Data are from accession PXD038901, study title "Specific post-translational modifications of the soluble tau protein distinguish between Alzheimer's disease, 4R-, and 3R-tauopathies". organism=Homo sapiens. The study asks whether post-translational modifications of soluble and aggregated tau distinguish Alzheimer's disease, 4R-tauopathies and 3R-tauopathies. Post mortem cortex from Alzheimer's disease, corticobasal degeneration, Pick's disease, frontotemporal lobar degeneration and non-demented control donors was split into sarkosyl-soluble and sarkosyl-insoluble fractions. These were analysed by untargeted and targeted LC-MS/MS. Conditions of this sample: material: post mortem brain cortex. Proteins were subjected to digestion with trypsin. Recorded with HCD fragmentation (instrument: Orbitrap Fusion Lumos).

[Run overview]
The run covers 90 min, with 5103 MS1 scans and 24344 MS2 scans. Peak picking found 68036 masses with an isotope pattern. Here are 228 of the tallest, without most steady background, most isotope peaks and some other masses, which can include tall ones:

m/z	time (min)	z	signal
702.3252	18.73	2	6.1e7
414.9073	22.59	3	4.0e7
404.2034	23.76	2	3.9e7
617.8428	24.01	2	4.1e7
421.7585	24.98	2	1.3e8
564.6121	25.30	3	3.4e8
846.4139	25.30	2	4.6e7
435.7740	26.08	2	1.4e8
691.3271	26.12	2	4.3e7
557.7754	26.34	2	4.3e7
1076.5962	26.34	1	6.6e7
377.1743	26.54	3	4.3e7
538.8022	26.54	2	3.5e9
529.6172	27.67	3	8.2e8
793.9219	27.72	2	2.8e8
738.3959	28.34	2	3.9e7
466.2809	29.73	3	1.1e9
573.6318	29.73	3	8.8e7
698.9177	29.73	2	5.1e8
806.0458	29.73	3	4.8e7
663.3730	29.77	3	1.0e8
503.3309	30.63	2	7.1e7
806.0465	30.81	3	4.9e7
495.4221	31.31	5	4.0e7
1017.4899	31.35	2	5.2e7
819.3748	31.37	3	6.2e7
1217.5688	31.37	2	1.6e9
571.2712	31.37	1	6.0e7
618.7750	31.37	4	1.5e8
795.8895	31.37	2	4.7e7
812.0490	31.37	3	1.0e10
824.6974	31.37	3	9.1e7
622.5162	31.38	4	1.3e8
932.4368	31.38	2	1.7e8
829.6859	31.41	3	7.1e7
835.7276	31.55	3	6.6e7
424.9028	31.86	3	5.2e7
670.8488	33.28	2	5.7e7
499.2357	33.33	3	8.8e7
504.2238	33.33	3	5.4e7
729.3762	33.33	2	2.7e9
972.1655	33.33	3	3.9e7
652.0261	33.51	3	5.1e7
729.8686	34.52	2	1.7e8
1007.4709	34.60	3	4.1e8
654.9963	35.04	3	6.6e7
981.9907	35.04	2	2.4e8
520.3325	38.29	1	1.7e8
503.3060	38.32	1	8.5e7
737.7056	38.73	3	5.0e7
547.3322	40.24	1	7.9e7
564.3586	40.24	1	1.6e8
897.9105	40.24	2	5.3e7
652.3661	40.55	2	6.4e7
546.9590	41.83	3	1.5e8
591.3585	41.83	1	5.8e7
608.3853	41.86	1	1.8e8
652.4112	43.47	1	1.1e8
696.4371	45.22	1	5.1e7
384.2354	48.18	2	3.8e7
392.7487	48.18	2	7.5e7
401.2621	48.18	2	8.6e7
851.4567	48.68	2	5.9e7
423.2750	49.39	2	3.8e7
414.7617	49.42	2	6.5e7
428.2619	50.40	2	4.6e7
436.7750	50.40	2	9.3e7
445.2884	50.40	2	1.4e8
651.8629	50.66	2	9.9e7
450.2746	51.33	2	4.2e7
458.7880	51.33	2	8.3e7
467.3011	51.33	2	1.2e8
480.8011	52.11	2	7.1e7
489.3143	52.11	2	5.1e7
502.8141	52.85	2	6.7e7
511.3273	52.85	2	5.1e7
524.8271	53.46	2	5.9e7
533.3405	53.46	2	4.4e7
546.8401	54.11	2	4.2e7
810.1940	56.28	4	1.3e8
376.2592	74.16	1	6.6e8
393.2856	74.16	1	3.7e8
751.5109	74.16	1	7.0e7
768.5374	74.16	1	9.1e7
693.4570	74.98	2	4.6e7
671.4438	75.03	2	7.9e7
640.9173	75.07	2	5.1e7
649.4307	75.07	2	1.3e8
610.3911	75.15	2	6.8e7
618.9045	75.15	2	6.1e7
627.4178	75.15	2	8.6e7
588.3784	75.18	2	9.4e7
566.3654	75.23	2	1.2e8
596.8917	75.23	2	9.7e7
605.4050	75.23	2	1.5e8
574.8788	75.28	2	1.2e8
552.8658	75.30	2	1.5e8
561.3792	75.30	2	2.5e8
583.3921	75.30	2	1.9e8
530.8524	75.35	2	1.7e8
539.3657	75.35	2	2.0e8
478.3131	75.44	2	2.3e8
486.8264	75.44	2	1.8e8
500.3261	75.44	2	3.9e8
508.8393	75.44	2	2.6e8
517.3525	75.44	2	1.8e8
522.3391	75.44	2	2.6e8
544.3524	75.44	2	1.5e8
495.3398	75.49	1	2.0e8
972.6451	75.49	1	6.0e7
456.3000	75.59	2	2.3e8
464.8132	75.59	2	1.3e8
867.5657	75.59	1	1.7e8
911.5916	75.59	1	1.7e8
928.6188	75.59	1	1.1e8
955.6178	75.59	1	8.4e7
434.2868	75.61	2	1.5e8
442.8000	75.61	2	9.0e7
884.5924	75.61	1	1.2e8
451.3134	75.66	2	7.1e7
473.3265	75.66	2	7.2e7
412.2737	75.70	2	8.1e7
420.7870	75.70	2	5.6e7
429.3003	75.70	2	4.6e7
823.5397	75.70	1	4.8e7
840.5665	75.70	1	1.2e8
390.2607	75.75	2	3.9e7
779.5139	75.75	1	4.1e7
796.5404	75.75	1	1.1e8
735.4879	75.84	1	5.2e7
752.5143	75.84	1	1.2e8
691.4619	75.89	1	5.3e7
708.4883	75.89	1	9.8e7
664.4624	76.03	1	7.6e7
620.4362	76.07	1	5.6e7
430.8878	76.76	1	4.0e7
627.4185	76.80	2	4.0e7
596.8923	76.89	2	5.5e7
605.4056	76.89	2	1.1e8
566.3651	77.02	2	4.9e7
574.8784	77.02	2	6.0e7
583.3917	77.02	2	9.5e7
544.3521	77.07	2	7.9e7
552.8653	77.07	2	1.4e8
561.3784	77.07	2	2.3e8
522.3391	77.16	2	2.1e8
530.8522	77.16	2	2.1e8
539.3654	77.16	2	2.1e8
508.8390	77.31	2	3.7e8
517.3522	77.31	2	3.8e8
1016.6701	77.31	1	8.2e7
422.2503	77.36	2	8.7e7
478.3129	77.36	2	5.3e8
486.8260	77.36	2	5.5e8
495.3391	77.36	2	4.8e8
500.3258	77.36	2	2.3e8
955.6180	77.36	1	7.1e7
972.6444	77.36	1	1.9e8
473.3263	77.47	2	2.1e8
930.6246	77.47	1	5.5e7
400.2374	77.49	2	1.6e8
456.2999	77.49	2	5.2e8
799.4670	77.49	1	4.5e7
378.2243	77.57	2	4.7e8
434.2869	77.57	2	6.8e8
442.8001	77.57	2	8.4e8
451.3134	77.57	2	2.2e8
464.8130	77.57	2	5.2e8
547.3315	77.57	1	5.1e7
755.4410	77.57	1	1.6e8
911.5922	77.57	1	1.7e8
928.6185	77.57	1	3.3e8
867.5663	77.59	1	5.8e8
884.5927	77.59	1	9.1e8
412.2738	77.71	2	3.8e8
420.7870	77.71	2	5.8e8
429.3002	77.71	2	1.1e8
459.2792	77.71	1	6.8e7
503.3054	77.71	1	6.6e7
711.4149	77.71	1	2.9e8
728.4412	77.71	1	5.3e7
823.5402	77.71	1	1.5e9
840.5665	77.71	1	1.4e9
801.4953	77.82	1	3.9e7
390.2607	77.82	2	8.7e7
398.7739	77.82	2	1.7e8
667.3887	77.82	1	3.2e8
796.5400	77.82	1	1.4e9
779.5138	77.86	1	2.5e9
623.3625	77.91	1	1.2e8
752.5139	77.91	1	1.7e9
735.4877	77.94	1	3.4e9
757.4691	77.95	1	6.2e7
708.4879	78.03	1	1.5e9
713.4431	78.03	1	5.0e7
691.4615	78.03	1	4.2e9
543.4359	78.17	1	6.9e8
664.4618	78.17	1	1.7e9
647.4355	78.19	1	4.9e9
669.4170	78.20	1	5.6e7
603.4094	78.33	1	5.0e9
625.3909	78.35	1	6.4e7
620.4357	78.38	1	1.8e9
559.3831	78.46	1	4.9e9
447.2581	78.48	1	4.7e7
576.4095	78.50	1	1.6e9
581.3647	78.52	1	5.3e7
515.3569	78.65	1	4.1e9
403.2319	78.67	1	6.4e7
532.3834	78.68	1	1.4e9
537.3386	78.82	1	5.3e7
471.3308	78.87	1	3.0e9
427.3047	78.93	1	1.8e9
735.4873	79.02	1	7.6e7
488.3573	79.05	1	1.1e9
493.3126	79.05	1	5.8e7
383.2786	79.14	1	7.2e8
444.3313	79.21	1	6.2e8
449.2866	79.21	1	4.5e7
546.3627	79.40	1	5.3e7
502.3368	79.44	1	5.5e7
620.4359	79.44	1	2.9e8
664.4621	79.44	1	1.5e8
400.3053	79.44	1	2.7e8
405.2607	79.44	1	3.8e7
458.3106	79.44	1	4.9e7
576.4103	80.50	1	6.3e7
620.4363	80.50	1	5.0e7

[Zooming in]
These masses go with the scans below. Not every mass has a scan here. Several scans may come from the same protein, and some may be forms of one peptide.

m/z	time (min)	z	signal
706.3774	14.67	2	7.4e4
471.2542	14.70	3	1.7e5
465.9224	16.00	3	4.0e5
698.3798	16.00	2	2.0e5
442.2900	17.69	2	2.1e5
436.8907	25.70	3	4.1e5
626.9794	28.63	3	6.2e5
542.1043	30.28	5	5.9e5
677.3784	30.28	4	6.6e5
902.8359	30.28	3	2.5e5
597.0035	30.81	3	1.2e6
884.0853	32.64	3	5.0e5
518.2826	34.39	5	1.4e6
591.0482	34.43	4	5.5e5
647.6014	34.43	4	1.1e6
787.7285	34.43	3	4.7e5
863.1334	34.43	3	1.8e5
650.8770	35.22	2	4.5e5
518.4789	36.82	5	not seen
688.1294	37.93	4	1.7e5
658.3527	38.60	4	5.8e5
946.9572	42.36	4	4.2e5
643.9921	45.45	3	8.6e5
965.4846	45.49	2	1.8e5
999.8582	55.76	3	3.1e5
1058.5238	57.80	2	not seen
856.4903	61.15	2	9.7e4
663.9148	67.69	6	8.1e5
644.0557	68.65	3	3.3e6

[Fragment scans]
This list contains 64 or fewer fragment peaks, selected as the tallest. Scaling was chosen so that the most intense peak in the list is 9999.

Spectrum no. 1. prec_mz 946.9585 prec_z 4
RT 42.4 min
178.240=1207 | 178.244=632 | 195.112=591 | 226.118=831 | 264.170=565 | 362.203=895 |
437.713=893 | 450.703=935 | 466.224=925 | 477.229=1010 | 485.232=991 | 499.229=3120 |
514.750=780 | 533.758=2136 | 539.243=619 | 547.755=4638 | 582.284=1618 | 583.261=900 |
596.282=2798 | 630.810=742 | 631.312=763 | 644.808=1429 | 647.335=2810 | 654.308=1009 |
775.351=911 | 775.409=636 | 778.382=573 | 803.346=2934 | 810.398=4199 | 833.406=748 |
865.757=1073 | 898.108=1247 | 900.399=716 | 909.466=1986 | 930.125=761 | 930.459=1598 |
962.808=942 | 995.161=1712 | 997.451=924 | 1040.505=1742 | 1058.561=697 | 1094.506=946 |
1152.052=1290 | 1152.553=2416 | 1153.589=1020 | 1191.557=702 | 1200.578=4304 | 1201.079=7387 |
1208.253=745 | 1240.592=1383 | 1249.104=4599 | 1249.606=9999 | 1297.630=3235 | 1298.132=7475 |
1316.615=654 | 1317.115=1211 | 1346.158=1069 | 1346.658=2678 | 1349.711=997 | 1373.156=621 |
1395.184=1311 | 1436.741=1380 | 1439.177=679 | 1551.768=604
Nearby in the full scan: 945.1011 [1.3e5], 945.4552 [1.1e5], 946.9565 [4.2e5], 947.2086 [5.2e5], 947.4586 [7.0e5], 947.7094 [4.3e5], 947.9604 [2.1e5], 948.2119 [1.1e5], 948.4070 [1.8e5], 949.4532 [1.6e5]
Matched peaks: 1249.606 [y23(2+) 13C], 1298.132 [y24(2+) 13C], 1201.079 [y22(2+) 13C], 547.755 [b10(2+)], 1249.104 [y23(2+)], 1200.578 [y22(2+)], 810.398 [y7], 1297.630 [y24(2+)], 499.229 [b9(2+)], 803.346 [b7], 647.335 [y6], 596.282 [b11(2+)], 1346.658 [y25(2+) 13C], 1152.553 [y21(2+) 13C], 909.466 [y8], 1040.505 [y9], 930.459 [y26(3+) 13C], 644.808 [b12(2+)], 1240.592 [y23-17(2+)], 1436.741 [y13], 1152.052 [y21(2+)], 1317.115 [b25(2+) 13C], 1346.158 [y25(2+)], 1153.589 [y10], 477.229 [y4], 1349.711 [y12], 1094.506 [b10], 450.703 [b8(2+)], 997.451 [b9], 775.351 [a7], 583.261 [int. PQYGH], 362.203 [y3], 226.118 [int. PQ], 930.125 [y26(3+)], 900.399 [b8], 1191.557 [b11], 1316.615 [b25(2+)], 1373.156 [b26(2+)], 539.243 [b10-17(2+)], 1551.768 [y14], 195.112 [int. PP]
Best candidate: YGPQYGHPPPPPPPPEYGPHADSPVLMVYGLDQSK (99%)
From: Heterogeneous nuclear ribonucleoprotein L (HNRNPL, P14866)

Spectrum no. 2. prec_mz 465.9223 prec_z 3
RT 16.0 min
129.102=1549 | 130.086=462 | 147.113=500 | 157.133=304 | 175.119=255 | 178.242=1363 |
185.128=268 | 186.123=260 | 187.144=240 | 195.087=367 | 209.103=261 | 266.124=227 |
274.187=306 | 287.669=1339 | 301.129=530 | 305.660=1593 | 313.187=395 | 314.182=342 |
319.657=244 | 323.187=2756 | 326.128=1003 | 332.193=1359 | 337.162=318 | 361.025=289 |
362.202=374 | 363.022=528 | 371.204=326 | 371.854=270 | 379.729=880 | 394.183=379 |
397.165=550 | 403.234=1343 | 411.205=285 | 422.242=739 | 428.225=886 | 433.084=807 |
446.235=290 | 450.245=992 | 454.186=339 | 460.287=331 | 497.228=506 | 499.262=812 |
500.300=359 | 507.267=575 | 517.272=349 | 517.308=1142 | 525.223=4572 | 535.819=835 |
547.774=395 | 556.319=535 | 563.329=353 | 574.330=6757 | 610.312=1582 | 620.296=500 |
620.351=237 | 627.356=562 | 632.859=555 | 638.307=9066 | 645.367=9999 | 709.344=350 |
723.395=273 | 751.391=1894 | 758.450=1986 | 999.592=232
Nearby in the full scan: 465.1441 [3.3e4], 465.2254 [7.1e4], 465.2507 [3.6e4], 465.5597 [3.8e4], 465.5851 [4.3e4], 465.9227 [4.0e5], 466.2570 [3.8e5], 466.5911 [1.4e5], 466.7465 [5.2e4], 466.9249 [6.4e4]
Matched peaks: 645.367 [y8], 638.307 [b7], 574.330 [y7], 525.223 [b6], 323.187 [y8(2+)], 758.450 [y9], 751.391 [b8], 610.312 [a7], 129.102 [y1-18], 332.193 [y4], 403.234 [y14(3+)], 287.669 [y7(2+)], 517.308 [y6], 326.128 [b3], 379.729 [y9(2+)], 535.819 [y13(2+)], 422.242 [y15(3+)], 632.859 [y15(2+)], 397.165 [b4], 497.228 [a6], 147.113 [y1], 620.296 [b7-18], 130.086 [y1-17], 313.187 [int. AGAI], 195.087 [int. GH], 500.300 [y12(2+)], 314.182 [y4-18], 454.186 [b5], 460.287 [y5], 337.162 [int. HAGA], 157.133 [int. AI-28], 723.395 [a8], 185.128 [int. AI], 209.103 [int. HA], 186.123 [int. GK], 319.657 [b7(2+)], 999.592 [y12], 266.124 [int. GHA]
Best candidate: MGHAGAIIAGGKGGAK (99%)
From: Succinate--CoA ligase [ADP/GDP-forming] subunit alpha, mitochondrial (SUCLG1, P53597)

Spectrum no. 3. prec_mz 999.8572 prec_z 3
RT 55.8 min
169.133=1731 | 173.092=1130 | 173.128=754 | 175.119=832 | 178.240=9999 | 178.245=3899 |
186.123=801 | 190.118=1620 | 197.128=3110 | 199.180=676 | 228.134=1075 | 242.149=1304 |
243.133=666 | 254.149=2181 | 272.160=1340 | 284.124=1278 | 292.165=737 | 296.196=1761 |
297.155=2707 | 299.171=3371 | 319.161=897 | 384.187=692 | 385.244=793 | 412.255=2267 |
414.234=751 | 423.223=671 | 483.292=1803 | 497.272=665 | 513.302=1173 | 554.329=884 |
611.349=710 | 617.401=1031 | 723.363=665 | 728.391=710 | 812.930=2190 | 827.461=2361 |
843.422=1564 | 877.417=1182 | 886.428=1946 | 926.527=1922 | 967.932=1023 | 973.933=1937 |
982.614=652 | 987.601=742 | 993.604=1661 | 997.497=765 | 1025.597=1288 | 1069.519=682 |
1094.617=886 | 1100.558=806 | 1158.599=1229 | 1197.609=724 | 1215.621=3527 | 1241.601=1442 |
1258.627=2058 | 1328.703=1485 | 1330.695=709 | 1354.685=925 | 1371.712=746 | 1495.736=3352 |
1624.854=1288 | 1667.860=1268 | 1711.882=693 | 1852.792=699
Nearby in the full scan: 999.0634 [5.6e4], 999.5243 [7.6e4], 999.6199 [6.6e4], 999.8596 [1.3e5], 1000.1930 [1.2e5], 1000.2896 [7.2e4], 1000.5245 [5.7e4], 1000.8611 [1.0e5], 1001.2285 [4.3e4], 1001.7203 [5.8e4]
Matched peaks: 299.171 [int. QLG], 297.155 [int. PAQ], 827.461 [b9], 254.149 [b3-18], 1258.627 [y10], 886.428 [y6], 926.527 [b10], 1241.601 [y10-17], 272.160 [b3], 1025.597 [b11], 1667.860 [y14], 513.302 [b5], 228.134 [int. AGV], 1354.685 [y11-17], 1094.617 [b12-18], 1100.558 [y8], 385.244 [b4], 173.128 [a2], 1371.712 [y11], 728.391 [b8], 1330.695 [b14], 384.187 [int. SPAQ], 423.223 [y3], 723.363 [y5]
Best candidate: ISALQSAGVVVSMSPAQLGTTIYK[+43.0058]EFEK (75%); or ISALQSAGVVVSMSPAQLGTTIYKEFEK[+43.0058] (15%)
From: Succinate--CoA ligase [ADP/GDP-forming] subunit alpha, mitochondrial (SUCLG1, P53597)

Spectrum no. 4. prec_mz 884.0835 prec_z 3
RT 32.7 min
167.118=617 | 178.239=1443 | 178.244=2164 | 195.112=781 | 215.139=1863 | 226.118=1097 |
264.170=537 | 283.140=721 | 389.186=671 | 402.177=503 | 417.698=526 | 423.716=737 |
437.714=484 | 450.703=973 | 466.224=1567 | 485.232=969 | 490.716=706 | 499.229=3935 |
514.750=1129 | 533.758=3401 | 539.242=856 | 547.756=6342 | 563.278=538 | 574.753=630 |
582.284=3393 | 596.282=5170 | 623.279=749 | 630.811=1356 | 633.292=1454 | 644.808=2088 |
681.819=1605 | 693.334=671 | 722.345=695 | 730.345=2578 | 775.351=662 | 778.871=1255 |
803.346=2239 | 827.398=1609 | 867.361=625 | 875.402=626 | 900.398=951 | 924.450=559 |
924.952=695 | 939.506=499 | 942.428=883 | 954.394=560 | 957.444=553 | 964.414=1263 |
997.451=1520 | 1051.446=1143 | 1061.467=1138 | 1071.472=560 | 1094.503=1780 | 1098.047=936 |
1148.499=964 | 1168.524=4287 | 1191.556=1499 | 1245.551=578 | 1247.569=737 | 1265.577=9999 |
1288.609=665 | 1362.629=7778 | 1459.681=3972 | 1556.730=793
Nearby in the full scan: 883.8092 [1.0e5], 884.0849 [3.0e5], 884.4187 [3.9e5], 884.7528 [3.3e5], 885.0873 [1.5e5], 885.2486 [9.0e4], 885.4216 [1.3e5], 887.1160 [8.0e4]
Against scan 1, this peptide measures about 1134.58 Da lighter. The peaks in common include scan 1's b8(2+), b9, b9(2+), b10, b10(2+), b11, b11(2+) and b12(2+). Shifted by that mass, divided by the ion's charge: scan 1's y12 to 215.139 (y2 here), y22(2+) to 633.292 (y12(2+) here), y23(2+) to 681.819 (y13(2+) here), y24(2+) to 730.345 (y14(2+) here), y25(2+) to 778.871 (y15(2+) here).
Matched peaks: 1265.577 [y12], 1362.629 [y13], 547.756 [b10(2+)], 596.282 [b11(2+)], 1168.524 [y11], 1459.681 [y14], 499.229 [b9(2+)], 730.345 [y14(2+)], 803.346 [b7], 644.808 [b12(2+)], 215.139 [y2], 1094.503 [b10], 827.398 [y16(2+)], 681.819 [y13(2+)], 997.451 [b9], 1191.556 [b11], 633.292 [y12(2+)], 778.871 [y15(2+)], 226.118 [int. PQ], 450.703 [b8(2+)], 900.398 [b8], 942.428 [y9], 539.242 [b10-17(2+)], 1556.730 [y15], 195.112 [int. PP], 1247.569 [y12-18], 283.140 [int. GPQ], 490.716 [b9-17(2+)], 924.952 [y18(2+) 13C], 722.345 [y7], 693.334 [b13(2+)], 1288.609 [b12], 775.351 [a7], 167.118 [int. PP-28], 1071.472 [y10], 924.450 [y18(2+)], 402.177 [b7(2+)]
Best candidate: YGPQYGHPPPPPPPPEYGPHADSPV (99%)
From: Heterogeneous nuclear ribonucleoprotein L (HNRNPL, P14866)

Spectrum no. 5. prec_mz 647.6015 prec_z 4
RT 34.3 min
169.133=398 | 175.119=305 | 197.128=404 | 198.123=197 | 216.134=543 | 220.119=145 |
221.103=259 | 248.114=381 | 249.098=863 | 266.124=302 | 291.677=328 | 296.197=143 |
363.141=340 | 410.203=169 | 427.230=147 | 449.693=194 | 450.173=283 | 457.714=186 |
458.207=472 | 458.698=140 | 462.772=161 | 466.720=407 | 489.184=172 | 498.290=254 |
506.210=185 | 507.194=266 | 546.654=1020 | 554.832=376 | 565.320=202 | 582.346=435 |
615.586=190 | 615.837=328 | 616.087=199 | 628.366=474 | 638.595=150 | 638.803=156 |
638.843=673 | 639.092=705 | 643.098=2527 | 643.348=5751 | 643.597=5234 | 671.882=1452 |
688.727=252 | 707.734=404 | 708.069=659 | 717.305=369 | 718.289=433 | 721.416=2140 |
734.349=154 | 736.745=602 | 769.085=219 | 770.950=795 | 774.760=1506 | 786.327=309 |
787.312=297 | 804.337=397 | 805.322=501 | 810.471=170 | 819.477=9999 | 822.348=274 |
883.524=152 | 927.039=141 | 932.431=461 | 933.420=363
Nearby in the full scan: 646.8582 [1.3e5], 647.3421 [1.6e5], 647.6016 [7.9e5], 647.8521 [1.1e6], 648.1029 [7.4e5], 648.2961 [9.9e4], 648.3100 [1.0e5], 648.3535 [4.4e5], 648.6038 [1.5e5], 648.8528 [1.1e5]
Matched peaks: 819.477 [y16(2+)], 643.348 [p-17(4+)], 643.597 [p-17(4+) 13C], 643.098 [p-18(4+)], 721.416 [y14(2+)], 774.760 [y23(3+)], 671.882 [y13(2+)], 546.654 [y16(3+)], 249.098 [b2-17], 770.950 [y15(2+)], 708.069 [y21(3+) 13C], 736.745 [y22(3+)], 216.134 [int. SK], 805.322 [b8-17], 628.366 [y12(2+)], 932.431 [b9-18], 582.346 [y5], 718.289 [b7-17], 466.720 [b9-18(2+)], 197.128 [int. PV], 707.734 [y21(3+)], 169.133 [int. PV-28], 804.337 [b8-18], 248.114 [b2-18], 554.832 [y11(2+)], 717.305 [b7-18], 933.420 [b9-17], 363.141 [b3-17], 615.837 [y24(4+) 13C], 291.677 [y5(2+)], 175.119 [y1], 266.124 [b2], 450.173 [b4-17], 822.348 [b8], 507.194 [b5-17], 498.290 [y10(2+)], 688.727 [y20(3+)], 565.320 [y5-17], 616.087 [y24(4+) 13C2], 198.123 [int. SK-18], 615.586 [y24(4+)], 506.210 [b5-18], 810.471 [y16-18(2+)], 462.772 [y9(2+)], 883.524 [y17(2+)], 427.230 [int. PNSK], 296.197 [int. PVV], 927.039 [y18(2+)]
Best candidate: QHNSGPNSKPVVSFIAGLTAPPGRR (99%)
From: Succinate--CoA ligase [ADP/GDP-forming] subunit alpha, mitochondrial (SUCLG1, P53597)

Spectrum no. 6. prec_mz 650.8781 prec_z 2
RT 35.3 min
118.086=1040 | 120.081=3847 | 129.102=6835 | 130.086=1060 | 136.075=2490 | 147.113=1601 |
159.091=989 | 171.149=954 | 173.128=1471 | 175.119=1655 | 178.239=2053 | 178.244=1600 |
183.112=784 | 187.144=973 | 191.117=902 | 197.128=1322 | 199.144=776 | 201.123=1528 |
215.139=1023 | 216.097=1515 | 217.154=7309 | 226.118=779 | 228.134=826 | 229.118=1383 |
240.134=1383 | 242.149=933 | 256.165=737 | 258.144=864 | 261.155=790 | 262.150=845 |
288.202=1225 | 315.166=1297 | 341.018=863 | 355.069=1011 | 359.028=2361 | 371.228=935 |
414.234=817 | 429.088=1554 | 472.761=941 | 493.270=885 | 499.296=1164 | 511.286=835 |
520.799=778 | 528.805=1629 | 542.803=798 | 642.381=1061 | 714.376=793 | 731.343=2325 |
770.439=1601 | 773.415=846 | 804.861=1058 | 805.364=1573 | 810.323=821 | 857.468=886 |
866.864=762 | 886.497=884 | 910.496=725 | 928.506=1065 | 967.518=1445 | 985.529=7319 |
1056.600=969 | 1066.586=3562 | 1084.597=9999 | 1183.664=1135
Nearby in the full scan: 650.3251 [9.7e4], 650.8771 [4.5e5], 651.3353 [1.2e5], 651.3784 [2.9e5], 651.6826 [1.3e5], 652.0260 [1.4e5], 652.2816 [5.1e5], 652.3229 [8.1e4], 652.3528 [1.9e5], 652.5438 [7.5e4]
Matched peaks: 1084.597 [b11], 985.529 [b10], 217.154 [y2], 1066.586 [b11-18], 770.439 [b7], 201.123 [int. IS], 216.097 [int. QS], 173.128 [int. IS-28], 967.518 [b10-18], 240.134 [b2-18], 315.166 [int. SAGV], 1183.664 [b12], 928.506 [b9], 642.381 [b6], 118.086 [y1], 1056.600 [a11], 371.228 [b3], 242.149 [int. LQ], 857.468 [b8], 493.270 [b10(2+)], 258.144 [b2], 511.286 [b5-18], 228.134 [int. AGV], 542.803 [b11(2+)], 183.112 [int. IS-18], 199.144 [y2-18], 256.165 [int. GVV], 910.496 [b9-18]
Best candidate: EKISALQSAGVVV (99%)
From: Succinate--CoA ligase [ADP/GDP-forming] subunit alpha, mitochondrial (SUCLG1, P53597)

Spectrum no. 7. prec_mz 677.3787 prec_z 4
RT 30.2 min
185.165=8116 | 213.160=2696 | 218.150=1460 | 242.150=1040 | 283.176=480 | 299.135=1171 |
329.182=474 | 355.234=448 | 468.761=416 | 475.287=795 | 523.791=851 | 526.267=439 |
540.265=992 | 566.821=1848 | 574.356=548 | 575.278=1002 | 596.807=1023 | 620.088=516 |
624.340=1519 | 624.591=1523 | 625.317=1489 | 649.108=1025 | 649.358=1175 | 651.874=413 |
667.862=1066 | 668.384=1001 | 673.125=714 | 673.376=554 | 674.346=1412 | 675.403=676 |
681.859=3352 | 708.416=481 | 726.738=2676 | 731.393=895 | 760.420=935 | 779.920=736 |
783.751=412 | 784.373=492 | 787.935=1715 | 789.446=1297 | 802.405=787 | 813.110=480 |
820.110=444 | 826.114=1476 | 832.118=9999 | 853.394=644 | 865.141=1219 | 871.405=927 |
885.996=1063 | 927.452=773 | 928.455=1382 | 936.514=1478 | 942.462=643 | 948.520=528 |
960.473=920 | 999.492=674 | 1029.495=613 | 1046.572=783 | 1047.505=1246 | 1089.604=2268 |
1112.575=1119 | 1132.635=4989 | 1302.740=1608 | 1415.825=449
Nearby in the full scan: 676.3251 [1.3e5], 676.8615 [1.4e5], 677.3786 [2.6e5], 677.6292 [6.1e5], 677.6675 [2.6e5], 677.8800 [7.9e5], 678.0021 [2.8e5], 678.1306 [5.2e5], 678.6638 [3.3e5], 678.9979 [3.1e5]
Matched peaks: 832.118 [y25(3+)], 185.165 [a2], 1132.635 [y10], 213.160 [b2], 726.738 [y21(3+)], 1089.604 [y21(2+)], 566.821 [y10(2+)], 787.935 [b17(2+)], 1302.740 [y12], 624.591 [y25(4+) 13C], 624.340 [y25(4+)], 936.514 [y8], 218.150 [y2], 789.446 [y7], 865.141 [y26(3+)], 649.358 [y26(4+) 13C], 885.996 [b19(2+)], 649.108 [y26(4+)], 760.420 [y22(3+)], 731.393 [b16(2+)], 475.287 [y4], 673.125 [p-17(4+)], 675.403 [y6], 673.376 [p-17(4+) 13C], 574.356 [y5], 948.520 [y18(2+)], 708.416 [y13(2+)], 283.176 [int. PGK], 813.110 [y24(3+)], 329.182 [y3-18], 1415.825 [y13], 468.761 [y8(2+)], 651.874 [y12(2+)]
Best candidate: LVGGTTPGKGGQTHLGLPVFNTVKEAK (99%)
From: Succinate--CoA ligase [ADP/GDP-forming] subunit alpha, mitochondrial (SUCLG1, P53597)

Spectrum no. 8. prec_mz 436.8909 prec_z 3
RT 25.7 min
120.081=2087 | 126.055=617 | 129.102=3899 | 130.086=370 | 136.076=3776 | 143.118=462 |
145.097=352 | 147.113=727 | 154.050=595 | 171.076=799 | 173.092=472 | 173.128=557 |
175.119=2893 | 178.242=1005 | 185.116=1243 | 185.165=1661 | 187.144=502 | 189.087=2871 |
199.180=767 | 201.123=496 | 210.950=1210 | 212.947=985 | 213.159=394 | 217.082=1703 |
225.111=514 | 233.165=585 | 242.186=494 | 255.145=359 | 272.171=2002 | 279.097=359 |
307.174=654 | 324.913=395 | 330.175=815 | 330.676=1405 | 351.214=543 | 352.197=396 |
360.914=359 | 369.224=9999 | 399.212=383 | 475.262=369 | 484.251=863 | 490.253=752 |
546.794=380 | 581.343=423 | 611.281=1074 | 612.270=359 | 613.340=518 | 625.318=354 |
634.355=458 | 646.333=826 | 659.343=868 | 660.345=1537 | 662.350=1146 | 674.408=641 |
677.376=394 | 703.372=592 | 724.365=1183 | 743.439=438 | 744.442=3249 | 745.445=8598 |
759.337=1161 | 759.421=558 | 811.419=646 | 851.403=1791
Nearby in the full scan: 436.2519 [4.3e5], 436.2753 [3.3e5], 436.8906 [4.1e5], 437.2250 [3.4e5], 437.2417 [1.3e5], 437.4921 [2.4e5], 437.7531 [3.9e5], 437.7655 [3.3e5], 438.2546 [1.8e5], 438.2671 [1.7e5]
Matched peaks: 369.224 [y3], 136.076 [immonium Y], 175.119 [y1], 189.087 [a2], 120.081 [immonium F], 272.171 [y2], 851.403 [y7], 217.082 [b2], 185.116 [y3(2+)], 662.350 [b6], 484.251 [y4], 490.253 [y8(2+)], 351.214 [y3-18], 242.186 [int. IK], 634.355 [a6], 352.197 [y3-17], 546.794 [y9(2+)], 279.097 [int. YD], 255.145 [y2-17]
Best candidate: SEIKGFYDPPR (99%)
From: Heterogeneous nuclear ribonucleoprotein H3 (HNRNPH3, P31942)

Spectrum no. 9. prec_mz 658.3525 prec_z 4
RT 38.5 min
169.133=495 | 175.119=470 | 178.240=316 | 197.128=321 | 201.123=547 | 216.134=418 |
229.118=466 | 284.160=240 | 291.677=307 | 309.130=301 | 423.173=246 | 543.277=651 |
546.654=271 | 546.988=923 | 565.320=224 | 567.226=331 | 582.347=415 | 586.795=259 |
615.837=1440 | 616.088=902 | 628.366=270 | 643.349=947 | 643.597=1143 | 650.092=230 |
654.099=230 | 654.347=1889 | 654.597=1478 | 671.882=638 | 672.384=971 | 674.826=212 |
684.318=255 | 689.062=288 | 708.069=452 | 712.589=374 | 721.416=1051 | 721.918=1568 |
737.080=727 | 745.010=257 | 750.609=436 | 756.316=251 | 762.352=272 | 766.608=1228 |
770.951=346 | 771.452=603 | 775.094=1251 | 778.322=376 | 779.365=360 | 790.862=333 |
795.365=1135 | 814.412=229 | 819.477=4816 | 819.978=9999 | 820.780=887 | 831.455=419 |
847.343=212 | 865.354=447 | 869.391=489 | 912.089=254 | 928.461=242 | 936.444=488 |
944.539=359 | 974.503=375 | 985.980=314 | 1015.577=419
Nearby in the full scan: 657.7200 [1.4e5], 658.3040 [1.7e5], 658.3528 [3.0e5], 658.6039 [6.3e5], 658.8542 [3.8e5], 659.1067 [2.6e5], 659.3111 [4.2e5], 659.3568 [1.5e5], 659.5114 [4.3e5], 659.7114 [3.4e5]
Against scan 5, this peptide measures about 43.00 Da heavier. The peaks in common include scan 5's y5, y5(2+), y12(2+), y13(2+), y14(2+), y15(2+), y16(2+) and y16(3+). Shifted by that mass: scan 5's b2 to 309.130, b8 to 865.354.
Matched peaks: 819.477 [y16(2+)], 721.918 [y14(2+) 13C], 721.416 [y14(2+)], 672.384 [y13(2+) 13C], 671.882 [y13(2+)], 771.452 [y15(2+) 13C], 175.119 [y1], 865.354 [b8], 582.347 [y5], 778.322 [b7], 770.951 [y15(2+)], 567.226 [b5], 291.677 [y5(2+)], 309.130 [b2], 546.654 [y16(3+)], 628.366 [y12(2+)], 423.173 [b3], 654.099 [p-17(4+)], 565.320 [y5-17], 847.343 [b8-18]
Best candidate: [+43.0058]-QHNSGPNSKPVVSFIAGLTAPPGRR (85%); or something else (15%)
From: Succinate--CoA ligase [ADP/GDP-forming] subunit alpha, mitochondrial (SUCLG1, P53597)

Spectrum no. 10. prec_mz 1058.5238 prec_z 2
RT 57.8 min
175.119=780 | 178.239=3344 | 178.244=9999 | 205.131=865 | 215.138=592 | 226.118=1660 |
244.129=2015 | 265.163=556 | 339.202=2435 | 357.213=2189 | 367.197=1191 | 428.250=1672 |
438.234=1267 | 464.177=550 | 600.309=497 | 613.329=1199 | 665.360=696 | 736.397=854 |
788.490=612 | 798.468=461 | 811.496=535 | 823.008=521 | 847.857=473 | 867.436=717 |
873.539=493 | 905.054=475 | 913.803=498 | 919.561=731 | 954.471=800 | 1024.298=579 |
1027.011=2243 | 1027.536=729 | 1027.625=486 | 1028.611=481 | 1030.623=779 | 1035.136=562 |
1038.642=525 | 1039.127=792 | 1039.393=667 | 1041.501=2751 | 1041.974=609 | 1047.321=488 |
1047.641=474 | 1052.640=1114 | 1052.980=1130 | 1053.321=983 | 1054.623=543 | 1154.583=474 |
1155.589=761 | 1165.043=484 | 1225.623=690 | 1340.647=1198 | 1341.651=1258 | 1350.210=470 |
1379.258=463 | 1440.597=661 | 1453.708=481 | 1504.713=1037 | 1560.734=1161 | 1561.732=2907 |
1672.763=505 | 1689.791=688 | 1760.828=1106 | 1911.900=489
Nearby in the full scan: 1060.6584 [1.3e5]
Matched peaks: 1041.501 [y10], 339.202 [b3-18], 357.213 [b3], 244.129 [b2], 428.250 [b4], 226.118 [b2-18], 438.234 [y4], 1341.651 [y13 13C], 613.329 [b6], 1340.647 [y13], 367.197 [y3], 1560.734 [y15], 736.397 [y7], 954.471 [y9], 867.436 [y8], 665.360 [y6], 1225.623 [y12], 464.177 [int. QGYD], 1154.583 [y11]
Best candidate: [+43.0058]-VTIAQGYDALSSMANIAGYK (90%)
From: NAD(P) transhydrogenase, mitochondrial (NNT, Q13423)

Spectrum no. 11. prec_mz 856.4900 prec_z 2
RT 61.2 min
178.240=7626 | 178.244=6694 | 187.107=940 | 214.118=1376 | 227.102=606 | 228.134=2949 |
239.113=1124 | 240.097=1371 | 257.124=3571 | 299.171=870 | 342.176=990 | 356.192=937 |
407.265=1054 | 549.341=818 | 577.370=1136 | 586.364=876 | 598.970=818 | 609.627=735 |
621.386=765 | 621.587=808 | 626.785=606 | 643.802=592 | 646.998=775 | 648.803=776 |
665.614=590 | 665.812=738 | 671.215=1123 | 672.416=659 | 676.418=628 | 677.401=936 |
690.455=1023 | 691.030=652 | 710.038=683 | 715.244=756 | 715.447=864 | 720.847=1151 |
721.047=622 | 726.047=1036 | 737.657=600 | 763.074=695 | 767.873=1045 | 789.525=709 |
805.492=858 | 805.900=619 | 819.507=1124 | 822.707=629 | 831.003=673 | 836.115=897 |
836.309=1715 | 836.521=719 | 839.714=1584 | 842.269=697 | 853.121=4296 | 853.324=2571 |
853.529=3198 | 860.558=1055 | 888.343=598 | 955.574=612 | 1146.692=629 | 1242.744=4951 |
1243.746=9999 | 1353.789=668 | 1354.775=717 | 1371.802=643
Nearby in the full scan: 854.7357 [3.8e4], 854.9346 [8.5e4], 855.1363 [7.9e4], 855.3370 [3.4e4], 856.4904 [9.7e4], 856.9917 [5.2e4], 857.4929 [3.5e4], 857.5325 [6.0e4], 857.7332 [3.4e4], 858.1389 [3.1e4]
Matched peaks: 1242.744 [y12], 214.118 [b2], 577.370 [y5], 860.558 [y8], 407.265 [y3], 690.455 [y6], 342.176 [b3], 789.525 [y7]
Best candidate: [+43.0058]-AVQQPDGLAVLGIFLK (40%); or something else (60%)
From: Carbonic anhydrase 2 (CA2, P00918), if the peptide is right

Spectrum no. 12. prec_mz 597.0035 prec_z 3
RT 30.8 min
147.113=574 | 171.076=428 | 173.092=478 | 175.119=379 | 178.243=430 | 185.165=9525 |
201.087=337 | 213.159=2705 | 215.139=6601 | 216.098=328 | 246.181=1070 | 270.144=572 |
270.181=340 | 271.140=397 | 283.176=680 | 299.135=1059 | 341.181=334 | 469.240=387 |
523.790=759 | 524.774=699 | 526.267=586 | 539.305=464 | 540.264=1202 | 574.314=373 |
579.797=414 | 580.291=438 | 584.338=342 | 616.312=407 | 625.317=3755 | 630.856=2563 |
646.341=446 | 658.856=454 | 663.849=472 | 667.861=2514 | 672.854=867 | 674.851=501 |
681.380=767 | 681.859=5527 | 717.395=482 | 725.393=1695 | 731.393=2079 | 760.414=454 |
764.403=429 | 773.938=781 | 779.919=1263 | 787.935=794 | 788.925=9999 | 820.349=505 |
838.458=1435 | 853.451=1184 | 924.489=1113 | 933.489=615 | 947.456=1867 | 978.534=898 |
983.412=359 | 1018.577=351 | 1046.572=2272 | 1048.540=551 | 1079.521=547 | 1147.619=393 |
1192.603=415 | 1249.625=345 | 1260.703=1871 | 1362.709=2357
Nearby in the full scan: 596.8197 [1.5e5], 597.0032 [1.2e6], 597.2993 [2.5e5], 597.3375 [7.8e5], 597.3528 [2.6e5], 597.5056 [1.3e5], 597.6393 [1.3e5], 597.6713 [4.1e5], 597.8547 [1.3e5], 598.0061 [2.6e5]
Compared with scan 7, the neutral mass is about 917.50 Da lighter. Shared peaks include that scan's b2, b16(2+) and b17(2+). Shifted by that mass, divided by the ion's charge: that scan's y10 to 215.139 (y2 here), y21(2+) to 630.856 (y13(2+) here).
Matched peaks: 788.925 [y17(2+)], 185.165 [a2], 215.139 [y2], 213.159 [b2], 630.856 [y13(2+)], 731.393 [b16(2+)], 1260.703 [y13], 838.458 [y18(2+)], 779.919 [y17-18(2+)], 978.534 [y10], 787.935 [b17(2+)], 681.380 [y14(2+)], 283.176 [int. PGK], 760.414 [y16(2+)], 646.341 [b14(2+)], 270.181 [b3], 216.098 [int. GGT]
Best candidate: LVGGTTPGKGGQTHLGLPV (99%)
From: Succinate--CoA ligase [ADP/GDP-forming] subunit alpha, mitochondrial (SUCLG1, P53597)

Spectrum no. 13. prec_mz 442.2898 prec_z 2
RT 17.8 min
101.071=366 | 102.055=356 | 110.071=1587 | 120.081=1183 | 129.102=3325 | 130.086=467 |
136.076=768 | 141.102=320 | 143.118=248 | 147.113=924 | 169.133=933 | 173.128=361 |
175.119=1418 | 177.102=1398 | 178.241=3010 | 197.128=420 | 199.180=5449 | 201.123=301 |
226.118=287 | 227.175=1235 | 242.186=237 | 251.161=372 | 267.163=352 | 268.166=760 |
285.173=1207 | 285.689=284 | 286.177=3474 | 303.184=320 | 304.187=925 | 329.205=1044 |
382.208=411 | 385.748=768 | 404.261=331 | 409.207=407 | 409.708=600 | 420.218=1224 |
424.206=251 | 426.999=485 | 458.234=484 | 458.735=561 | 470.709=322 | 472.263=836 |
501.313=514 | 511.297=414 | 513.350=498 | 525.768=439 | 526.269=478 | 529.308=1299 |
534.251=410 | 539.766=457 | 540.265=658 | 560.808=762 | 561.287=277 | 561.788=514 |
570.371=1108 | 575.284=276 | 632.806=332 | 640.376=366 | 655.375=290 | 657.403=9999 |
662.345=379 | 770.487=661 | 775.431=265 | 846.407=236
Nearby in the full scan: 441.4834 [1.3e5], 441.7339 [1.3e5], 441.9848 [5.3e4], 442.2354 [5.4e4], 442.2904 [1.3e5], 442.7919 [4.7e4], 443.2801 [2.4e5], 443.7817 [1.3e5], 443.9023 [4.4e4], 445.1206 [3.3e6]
Matched peaks: 657.403 [y6], 199.180 [a2], 129.102 [y1-18], 227.175 [b2], 570.371 [y5], 329.205 [y6(2+)], 147.113 [y1], 385.748 [y7(2+)], 268.166 [int. GPI], 770.487 [y7], 513.350 [y4], 130.086 [y1-17], 640.376 [y6-17], 285.689 [y5(2+)]
Best candidate: LISGPIRK (99%)
From: Intersectin-1 (ITSN1, Q15811)

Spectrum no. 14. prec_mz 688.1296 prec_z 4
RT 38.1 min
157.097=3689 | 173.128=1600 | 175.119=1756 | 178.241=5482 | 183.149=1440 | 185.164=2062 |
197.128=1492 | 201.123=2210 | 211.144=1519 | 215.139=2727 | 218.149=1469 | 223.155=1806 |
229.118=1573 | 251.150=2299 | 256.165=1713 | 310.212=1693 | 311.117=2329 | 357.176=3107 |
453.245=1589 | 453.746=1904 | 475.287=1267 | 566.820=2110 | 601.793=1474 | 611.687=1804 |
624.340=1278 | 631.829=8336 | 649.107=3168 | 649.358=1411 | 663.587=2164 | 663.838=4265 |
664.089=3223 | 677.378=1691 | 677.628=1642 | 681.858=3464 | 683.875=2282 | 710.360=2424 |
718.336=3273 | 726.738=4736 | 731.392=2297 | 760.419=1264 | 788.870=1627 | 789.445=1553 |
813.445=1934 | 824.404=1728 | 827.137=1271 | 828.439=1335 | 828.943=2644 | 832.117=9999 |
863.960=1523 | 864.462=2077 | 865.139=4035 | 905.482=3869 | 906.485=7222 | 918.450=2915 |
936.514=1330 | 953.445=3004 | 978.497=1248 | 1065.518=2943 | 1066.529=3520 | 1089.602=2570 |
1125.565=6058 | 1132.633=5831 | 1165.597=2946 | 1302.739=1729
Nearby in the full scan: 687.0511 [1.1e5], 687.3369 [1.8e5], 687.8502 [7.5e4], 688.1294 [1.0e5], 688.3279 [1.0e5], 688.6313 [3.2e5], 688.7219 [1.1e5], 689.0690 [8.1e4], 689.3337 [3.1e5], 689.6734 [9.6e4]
Matched peaks: 832.117 [y25(3+)], 1132.633 [y10], 726.738 [y21(3+)], 865.139 [y26(3+)], 157.097 [b1], 649.107 [y26(4+)], 357.176 [int. GTTP], 1089.602 [y21(2+)], 683.875 [p-17(4+)], 201.123 [y2-17], 566.820 [y10(2+)], 1302.739 [y12], 256.165 [b2], 310.212 [int. LPV], 453.245 [b5-18], 789.445 [y7], 218.149 [y2], 649.358 [y26(4+) 13C], 936.514 [y8], 624.340 [y25(4+)], 475.287 [y4], 760.419 [y22(3+)]
Best candidate: [+43.0058]-LVGGTTPGKGGQTHLGLPVFNTVKEAK (40%); or something else (60%)
From: Succinate--CoA ligase [ADP/GDP-forming] subunit alpha, mitochondrial (SUCLG1, P53597), if the peptide is right

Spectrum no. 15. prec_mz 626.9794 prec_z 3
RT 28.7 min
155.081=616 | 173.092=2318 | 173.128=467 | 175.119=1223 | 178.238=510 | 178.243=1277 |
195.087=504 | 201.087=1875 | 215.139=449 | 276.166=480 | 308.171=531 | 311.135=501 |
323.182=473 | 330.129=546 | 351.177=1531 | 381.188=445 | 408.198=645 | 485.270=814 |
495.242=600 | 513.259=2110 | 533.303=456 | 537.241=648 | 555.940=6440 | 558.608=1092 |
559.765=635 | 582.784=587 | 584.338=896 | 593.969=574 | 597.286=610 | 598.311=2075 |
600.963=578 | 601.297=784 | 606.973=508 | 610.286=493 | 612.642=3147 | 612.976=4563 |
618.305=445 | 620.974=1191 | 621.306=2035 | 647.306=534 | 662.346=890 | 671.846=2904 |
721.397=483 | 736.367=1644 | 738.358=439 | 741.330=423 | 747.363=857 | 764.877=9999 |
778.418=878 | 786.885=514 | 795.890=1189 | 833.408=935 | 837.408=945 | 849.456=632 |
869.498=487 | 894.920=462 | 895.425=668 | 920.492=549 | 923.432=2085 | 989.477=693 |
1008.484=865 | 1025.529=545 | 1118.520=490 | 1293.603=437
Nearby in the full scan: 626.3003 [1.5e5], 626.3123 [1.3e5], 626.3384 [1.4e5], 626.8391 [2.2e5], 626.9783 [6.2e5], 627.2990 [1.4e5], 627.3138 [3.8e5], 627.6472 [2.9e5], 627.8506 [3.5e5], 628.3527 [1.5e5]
Matched peaks: 621.306 [p-17(3+)], 175.119 [y1], 620.974 [p-18(3+)], 662.346 [y5], 989.477 [b8], 559.765 [b9(2+)], 495.242 [b8(2+)], 1118.520 [b9], 276.166 [y2], 533.303 [y4], 381.188 [b6(2+)]
Best candidate: [-17.0265]-QHLRDQLDEVEKETR (90%)
From: Intersectin-1 (ITSN1, Q15811)

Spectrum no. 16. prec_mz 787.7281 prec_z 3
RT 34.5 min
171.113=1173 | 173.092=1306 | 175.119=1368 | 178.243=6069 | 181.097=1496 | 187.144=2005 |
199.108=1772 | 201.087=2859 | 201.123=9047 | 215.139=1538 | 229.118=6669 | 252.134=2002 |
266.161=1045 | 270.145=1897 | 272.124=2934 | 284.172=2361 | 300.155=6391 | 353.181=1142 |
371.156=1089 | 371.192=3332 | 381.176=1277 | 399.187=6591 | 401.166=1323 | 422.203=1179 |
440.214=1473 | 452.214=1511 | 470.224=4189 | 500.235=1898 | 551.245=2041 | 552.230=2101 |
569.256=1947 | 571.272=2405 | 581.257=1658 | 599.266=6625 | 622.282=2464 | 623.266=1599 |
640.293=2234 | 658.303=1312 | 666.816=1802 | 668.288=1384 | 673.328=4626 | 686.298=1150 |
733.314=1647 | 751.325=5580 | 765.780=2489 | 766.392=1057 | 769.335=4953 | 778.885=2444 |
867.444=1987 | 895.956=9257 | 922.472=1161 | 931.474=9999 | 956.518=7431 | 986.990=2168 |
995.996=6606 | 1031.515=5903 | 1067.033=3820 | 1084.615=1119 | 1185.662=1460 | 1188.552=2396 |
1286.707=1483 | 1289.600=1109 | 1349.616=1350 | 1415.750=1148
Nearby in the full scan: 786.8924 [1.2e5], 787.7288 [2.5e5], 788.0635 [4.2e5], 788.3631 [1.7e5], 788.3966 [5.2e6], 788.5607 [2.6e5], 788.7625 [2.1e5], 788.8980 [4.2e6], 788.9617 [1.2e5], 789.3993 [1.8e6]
Matched peaks: 931.474 [y17(2+)], 895.956 [y16(2+)], 201.123 [a2], 956.518 [y8], 229.118 [b2], 995.996 [y18(2+)], 300.155 [b3], 1031.515 [y19(2+)], 1067.033 [y20(2+)], 371.192 [b4], 272.124 [int. AAE], 201.087 [int. AE], 571.272 [b6], 284.172 [y2], 986.990 [y18-18(2+)], 867.444 [y15(2+)], 500.235 [b5], 1286.707 [y11], 1185.662 [y10], 173.092 [int. AE-28], 922.472 [y17-18(2+)], 1415.750 [y12], 353.181 [b4-18], 1084.615 [y9], 266.161 [y2-18]
Best candidate: DLAAEAGGNFETTKPGELYIHK (99%)
From: NAD(P) transhydrogenase, mitochondrial (NNT, Q13423)

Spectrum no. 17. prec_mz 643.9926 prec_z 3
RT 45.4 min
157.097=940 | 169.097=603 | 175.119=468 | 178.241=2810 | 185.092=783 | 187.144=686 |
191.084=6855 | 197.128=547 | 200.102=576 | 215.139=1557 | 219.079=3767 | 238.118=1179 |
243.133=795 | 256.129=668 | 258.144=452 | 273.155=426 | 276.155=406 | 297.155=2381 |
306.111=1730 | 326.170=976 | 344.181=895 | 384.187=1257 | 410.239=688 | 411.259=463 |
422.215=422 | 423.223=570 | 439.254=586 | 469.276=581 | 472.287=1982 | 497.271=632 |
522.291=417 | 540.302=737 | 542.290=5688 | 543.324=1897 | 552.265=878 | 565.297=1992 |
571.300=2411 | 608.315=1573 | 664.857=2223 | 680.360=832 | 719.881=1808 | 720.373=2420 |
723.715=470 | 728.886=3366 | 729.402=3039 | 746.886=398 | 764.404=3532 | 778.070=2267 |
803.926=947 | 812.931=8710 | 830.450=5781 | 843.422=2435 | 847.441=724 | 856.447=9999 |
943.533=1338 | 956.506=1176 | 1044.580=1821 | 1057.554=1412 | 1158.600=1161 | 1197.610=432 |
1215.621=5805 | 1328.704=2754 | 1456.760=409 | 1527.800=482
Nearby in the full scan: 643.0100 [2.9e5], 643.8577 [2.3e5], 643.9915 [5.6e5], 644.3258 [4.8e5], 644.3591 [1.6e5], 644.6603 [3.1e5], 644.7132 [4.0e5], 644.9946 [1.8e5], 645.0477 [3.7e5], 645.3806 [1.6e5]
Matched peaks: 856.447 [y15(2+)], 812.931 [y14(2+)], 191.084 [a2], 1215.621 [y10], 542.290 [y14(3+)], 219.079 [b2], 764.404 [y13(2+)], 728.886 [y12(2+)], 1328.704 [y11], 843.422 [y6], 720.373 [y12-17(2+)], 571.300 [y15(3+)], 297.155 [int. PAQ], 664.857 [y11(2+)], 719.881 [y12-18(2+)], 306.111 [b3], 608.315 [y10(2+)], 215.139 [int. TI], 1057.554 [y8], 384.187 [int. SPAQ], 238.118 [int. SPA-18], 956.506 [y7], 1158.600 [y9], 803.926 [y14-18(2+)], 157.097 [int. SP-28], 552.265 [y4], 680.360 [y5], 185.092 [int. SP], 847.441 [y15-18(2+)], 410.239 [int. PAQL], 187.144 [int. TI-28], 256.129 [int. SPA], 169.097 [int. PA], 200.102 [int. AQ], 423.223 [y3], 197.128 [int. TI-18], 1527.800 [y13], 258.144 [y2-18], 1197.610 [y10-18], 422.215 [y6(2+)], 1456.760 [y12], 276.155 [y2]
Best candidate: SMSPAQLGTTIYKEFEK (99%)
From: Succinate--CoA ligase [ADP/GDP-forming] subunit alpha, mitochondrial (SUCLG1, P53597)

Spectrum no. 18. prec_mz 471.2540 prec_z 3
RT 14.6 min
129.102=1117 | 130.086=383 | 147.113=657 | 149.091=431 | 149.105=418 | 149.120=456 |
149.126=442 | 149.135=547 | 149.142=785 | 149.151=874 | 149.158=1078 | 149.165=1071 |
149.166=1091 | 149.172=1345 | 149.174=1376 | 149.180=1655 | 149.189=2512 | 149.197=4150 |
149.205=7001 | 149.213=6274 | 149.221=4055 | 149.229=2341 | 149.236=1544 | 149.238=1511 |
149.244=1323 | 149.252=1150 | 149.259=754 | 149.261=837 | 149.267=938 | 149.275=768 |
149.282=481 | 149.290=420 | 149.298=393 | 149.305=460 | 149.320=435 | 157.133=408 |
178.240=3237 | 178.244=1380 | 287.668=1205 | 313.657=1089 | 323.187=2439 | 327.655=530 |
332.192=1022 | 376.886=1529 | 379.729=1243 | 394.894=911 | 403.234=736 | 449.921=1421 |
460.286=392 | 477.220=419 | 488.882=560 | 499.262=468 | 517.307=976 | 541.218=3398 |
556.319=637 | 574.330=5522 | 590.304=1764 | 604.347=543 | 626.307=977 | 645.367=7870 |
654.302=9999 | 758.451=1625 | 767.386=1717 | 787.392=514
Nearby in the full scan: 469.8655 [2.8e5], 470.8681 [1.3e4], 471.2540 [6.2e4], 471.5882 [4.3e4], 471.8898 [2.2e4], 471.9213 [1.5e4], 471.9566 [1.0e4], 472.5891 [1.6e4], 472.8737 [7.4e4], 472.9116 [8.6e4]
Against scan 2, the neutral mass is about 16.00 Da heavier. Recurring here: that scan's y6, y7, y7(2+), y8, y8(2+), y9, y9(2+) and y14(3+). Shifted by that mass, divided by the ion's charge: scan 2's b6 to 541.218, b7 to 654.302, b7(2+) to 327.655, b8 to 767.386.
Matched peaks: 654.302 [b7], 645.367 [y8], 574.330 [y7], 541.218 [b6], 323.187 [y8(2+)], 590.304 [b7-64], 767.386 [b8], 758.451 [y9], 449.921 [p-64(3+)], 379.729 [y9(2+)], 287.668 [y7(2+)], 129.102 [y1-18], 332.192 [y4], 626.307 [a7], 517.307 [y6], 403.234 [y14(3+)], 147.113 [y1], 604.347 [y14(2+)], 327.655 [b7(2+)], 477.220 [b6-64], 460.286 [y5], 130.086 [y1-17]
Best candidate: M[+15.9949]GHAGAIIAGGKGGAK (99%)
From: Succinate--CoA ligase [ADP/GDP-forming] subunit alpha, mitochondrial (SUCLG1, P53597)

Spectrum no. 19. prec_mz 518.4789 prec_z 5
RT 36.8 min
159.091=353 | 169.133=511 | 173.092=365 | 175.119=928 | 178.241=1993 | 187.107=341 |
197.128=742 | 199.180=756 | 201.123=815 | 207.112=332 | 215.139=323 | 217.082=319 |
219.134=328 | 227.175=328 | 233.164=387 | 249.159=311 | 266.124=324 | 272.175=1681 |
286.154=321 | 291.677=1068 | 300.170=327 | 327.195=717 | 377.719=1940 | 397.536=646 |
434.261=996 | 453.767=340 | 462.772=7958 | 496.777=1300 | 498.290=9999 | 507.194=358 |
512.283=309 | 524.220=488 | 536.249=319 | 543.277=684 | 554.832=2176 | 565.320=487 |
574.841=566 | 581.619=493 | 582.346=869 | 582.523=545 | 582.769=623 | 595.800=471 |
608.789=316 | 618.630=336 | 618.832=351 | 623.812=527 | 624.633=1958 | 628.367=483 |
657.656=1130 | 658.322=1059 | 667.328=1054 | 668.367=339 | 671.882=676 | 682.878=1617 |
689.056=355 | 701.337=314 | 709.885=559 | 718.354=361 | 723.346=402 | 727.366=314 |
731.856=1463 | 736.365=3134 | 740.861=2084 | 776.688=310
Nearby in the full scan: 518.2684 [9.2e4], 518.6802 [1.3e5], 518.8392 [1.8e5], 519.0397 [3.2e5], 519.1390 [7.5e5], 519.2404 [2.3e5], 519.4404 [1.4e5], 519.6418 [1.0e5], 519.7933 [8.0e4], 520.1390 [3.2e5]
Against scan 5, the neutral mass is about 0.98 Da heavier. Recurring here: that scan's y1, y5, y5(2+), y9(2+), y10(2+), y11(2+), y12(2+) and y13(2+). Moved by the same mass, divided by the ion's charge: scan 5's y20(3+) to 689.056.
Matched peaks: 498.290 [y10(2+)], 462.772 [y9(2+)], 554.832 [y11(2+)], 740.861 [b14(2+)], 377.719 [y7(2+)], 731.856 [b14-18(2+)], 291.677 [y5(2+)], 658.322 [b13-18(2+)], 667.328 [b13(2+)], 434.261 [y8(2+)], 175.119 [y1], 582.346 [y5], 197.128 [int. PV], 327.195 [y6(2+)], 671.882 [y13(2+)], 623.812 [b12(2+)], 169.133 [int. PV-28], 524.220 [b5], 565.320 [y5-17], 628.367 [y12(2+)], 173.092 [int. TA], 507.194 [b5-17], 689.056 [y20(3+)], 187.107 [int. VS], 453.767 [y9-18(2+)], 266.124 [b2], 215.139 [int. LT]
Best candidate: QHNSGPN[+0.9840]SKPVVSFIAGLTAPPGRR (75%); or QHN[+0.9840]SGPNSKPVVSFIAGLTAPPGRR (10%); or something else (15%)
From: Succinate--CoA ligase [ADP/GDP-forming] subunit alpha, mitochondrial (SUCLG1, P53597)

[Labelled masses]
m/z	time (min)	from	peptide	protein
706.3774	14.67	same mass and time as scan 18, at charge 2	M[+15.9949]GHAGAIIAGGKGGAK	SUCLG1
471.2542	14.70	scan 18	M[+15.9949]GHAGAIIAGGKGGAK	SUCLG1
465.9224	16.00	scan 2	MGHAGAIIAGGKGGAK	SUCLG1
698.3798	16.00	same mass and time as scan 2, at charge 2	MGHAGAIIAGGKGGAK	SUCLG1
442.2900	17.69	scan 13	LISGPIRK	ITSN1
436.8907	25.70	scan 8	SEIKGFYDPPR	HNRNPH3
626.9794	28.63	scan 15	[-17.0265]-QHLRDQLDEVEKETR	ITSN1
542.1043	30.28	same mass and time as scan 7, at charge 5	LVGGTTPGKGGQTHLGLPVFNTVKEAK	SUCLG1
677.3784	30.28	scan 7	LVGGTTPGKGGQTHLGLPVFNTVKEAK	SUCLG1
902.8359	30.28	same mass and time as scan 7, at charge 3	LVGGTTPGKGGQTHLGLPVFNTVKEAK	SUCLG1
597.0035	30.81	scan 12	LVGGTTPGKGGQTHLGLPV	SUCLG1
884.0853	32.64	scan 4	YGPQYGHPPPPPPPPEYGPHADSPV	HNRNPL
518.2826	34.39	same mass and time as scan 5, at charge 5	QHNSGPNSKPVVSFIAGLTAPPGRR	SUCLG1
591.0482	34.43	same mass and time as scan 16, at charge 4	DLAAEAGGNFETTKPGELYIHK	NNT
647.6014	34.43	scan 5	QHNSGPNSKPVVSFIAGLTAPPGRR	SUCLG1
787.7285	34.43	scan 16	DLAAEAGGNFETTKPGELYIHK	NNT
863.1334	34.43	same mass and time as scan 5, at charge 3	QHNSGPNSKPVVSFIAGLTAPPGRR	SUCLG1
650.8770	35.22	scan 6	EKISALQSAGVVV	SUCLG1
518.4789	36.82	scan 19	QHNSGPN[+0.9840]SKPVVSFIAGLTAPPGRR (site uncertain)	SUCLG1
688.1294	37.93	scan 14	[+43.0058]-LVGGTTPGKGGQTHLGLPVFNTVKEAK (only a guess)	SUCLG1, if the peptide is right
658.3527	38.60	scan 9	[+43.0058]-QHNSGPNSKPVVSFIAGLTAPPGRR	SUCLG1
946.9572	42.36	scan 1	YGPQYGHPPPPPPPPEYGPHADSPVLMVYGLDQSK	HNRNPL
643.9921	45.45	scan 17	SMSPAQLGTTIYKEFEK	SUCLG1
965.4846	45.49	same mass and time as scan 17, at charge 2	SMSPAQLGTTIYKEFEK	SUCLG1
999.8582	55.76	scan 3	ISALQSAGVVVSMSPAQLGTTIYK[+43.0058]EFEK (site uncertain)	SUCLG1
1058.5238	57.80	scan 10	[+43.0058]-VTIAQGYDALSSMANIAGYK	NNT
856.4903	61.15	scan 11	[+43.0058]-AVQQPDGLAVLGIFLK (only a guess)	CA2, if the peptide is right
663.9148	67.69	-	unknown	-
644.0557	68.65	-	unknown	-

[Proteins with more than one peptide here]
- Scans 1 and 4: 2 peptides of Heterogeneous nuclear ribonucleoprotein L (HNRNPL, P14866). These scans cover residues 359-393 of its 589 residues.
- Scans 2, 3, 5, 6, 7, 9, 12, 17, 18 and 19: 7 peptides of Succinate--CoA ligase [ADP/GDP-forming] subunit alpha, mitochondrial (SUCLG1, P53597). These scans cover residues 82-108 and 272-342 of its 346 residues. Scan 14 may belong here too.
- Scans 10 and 16: 2 peptides of NAD(P) transhydrogenase, mitochondrial (NNT, Q13423). These scans cover residues 183-202 and 345-366 of its 1086 residues.
- Scans 13 and 15: 2 peptides of Intersectin-1 (ITSN1, Q15811). These scans cover residues 580-594 and 968-975 of its 1721 residues.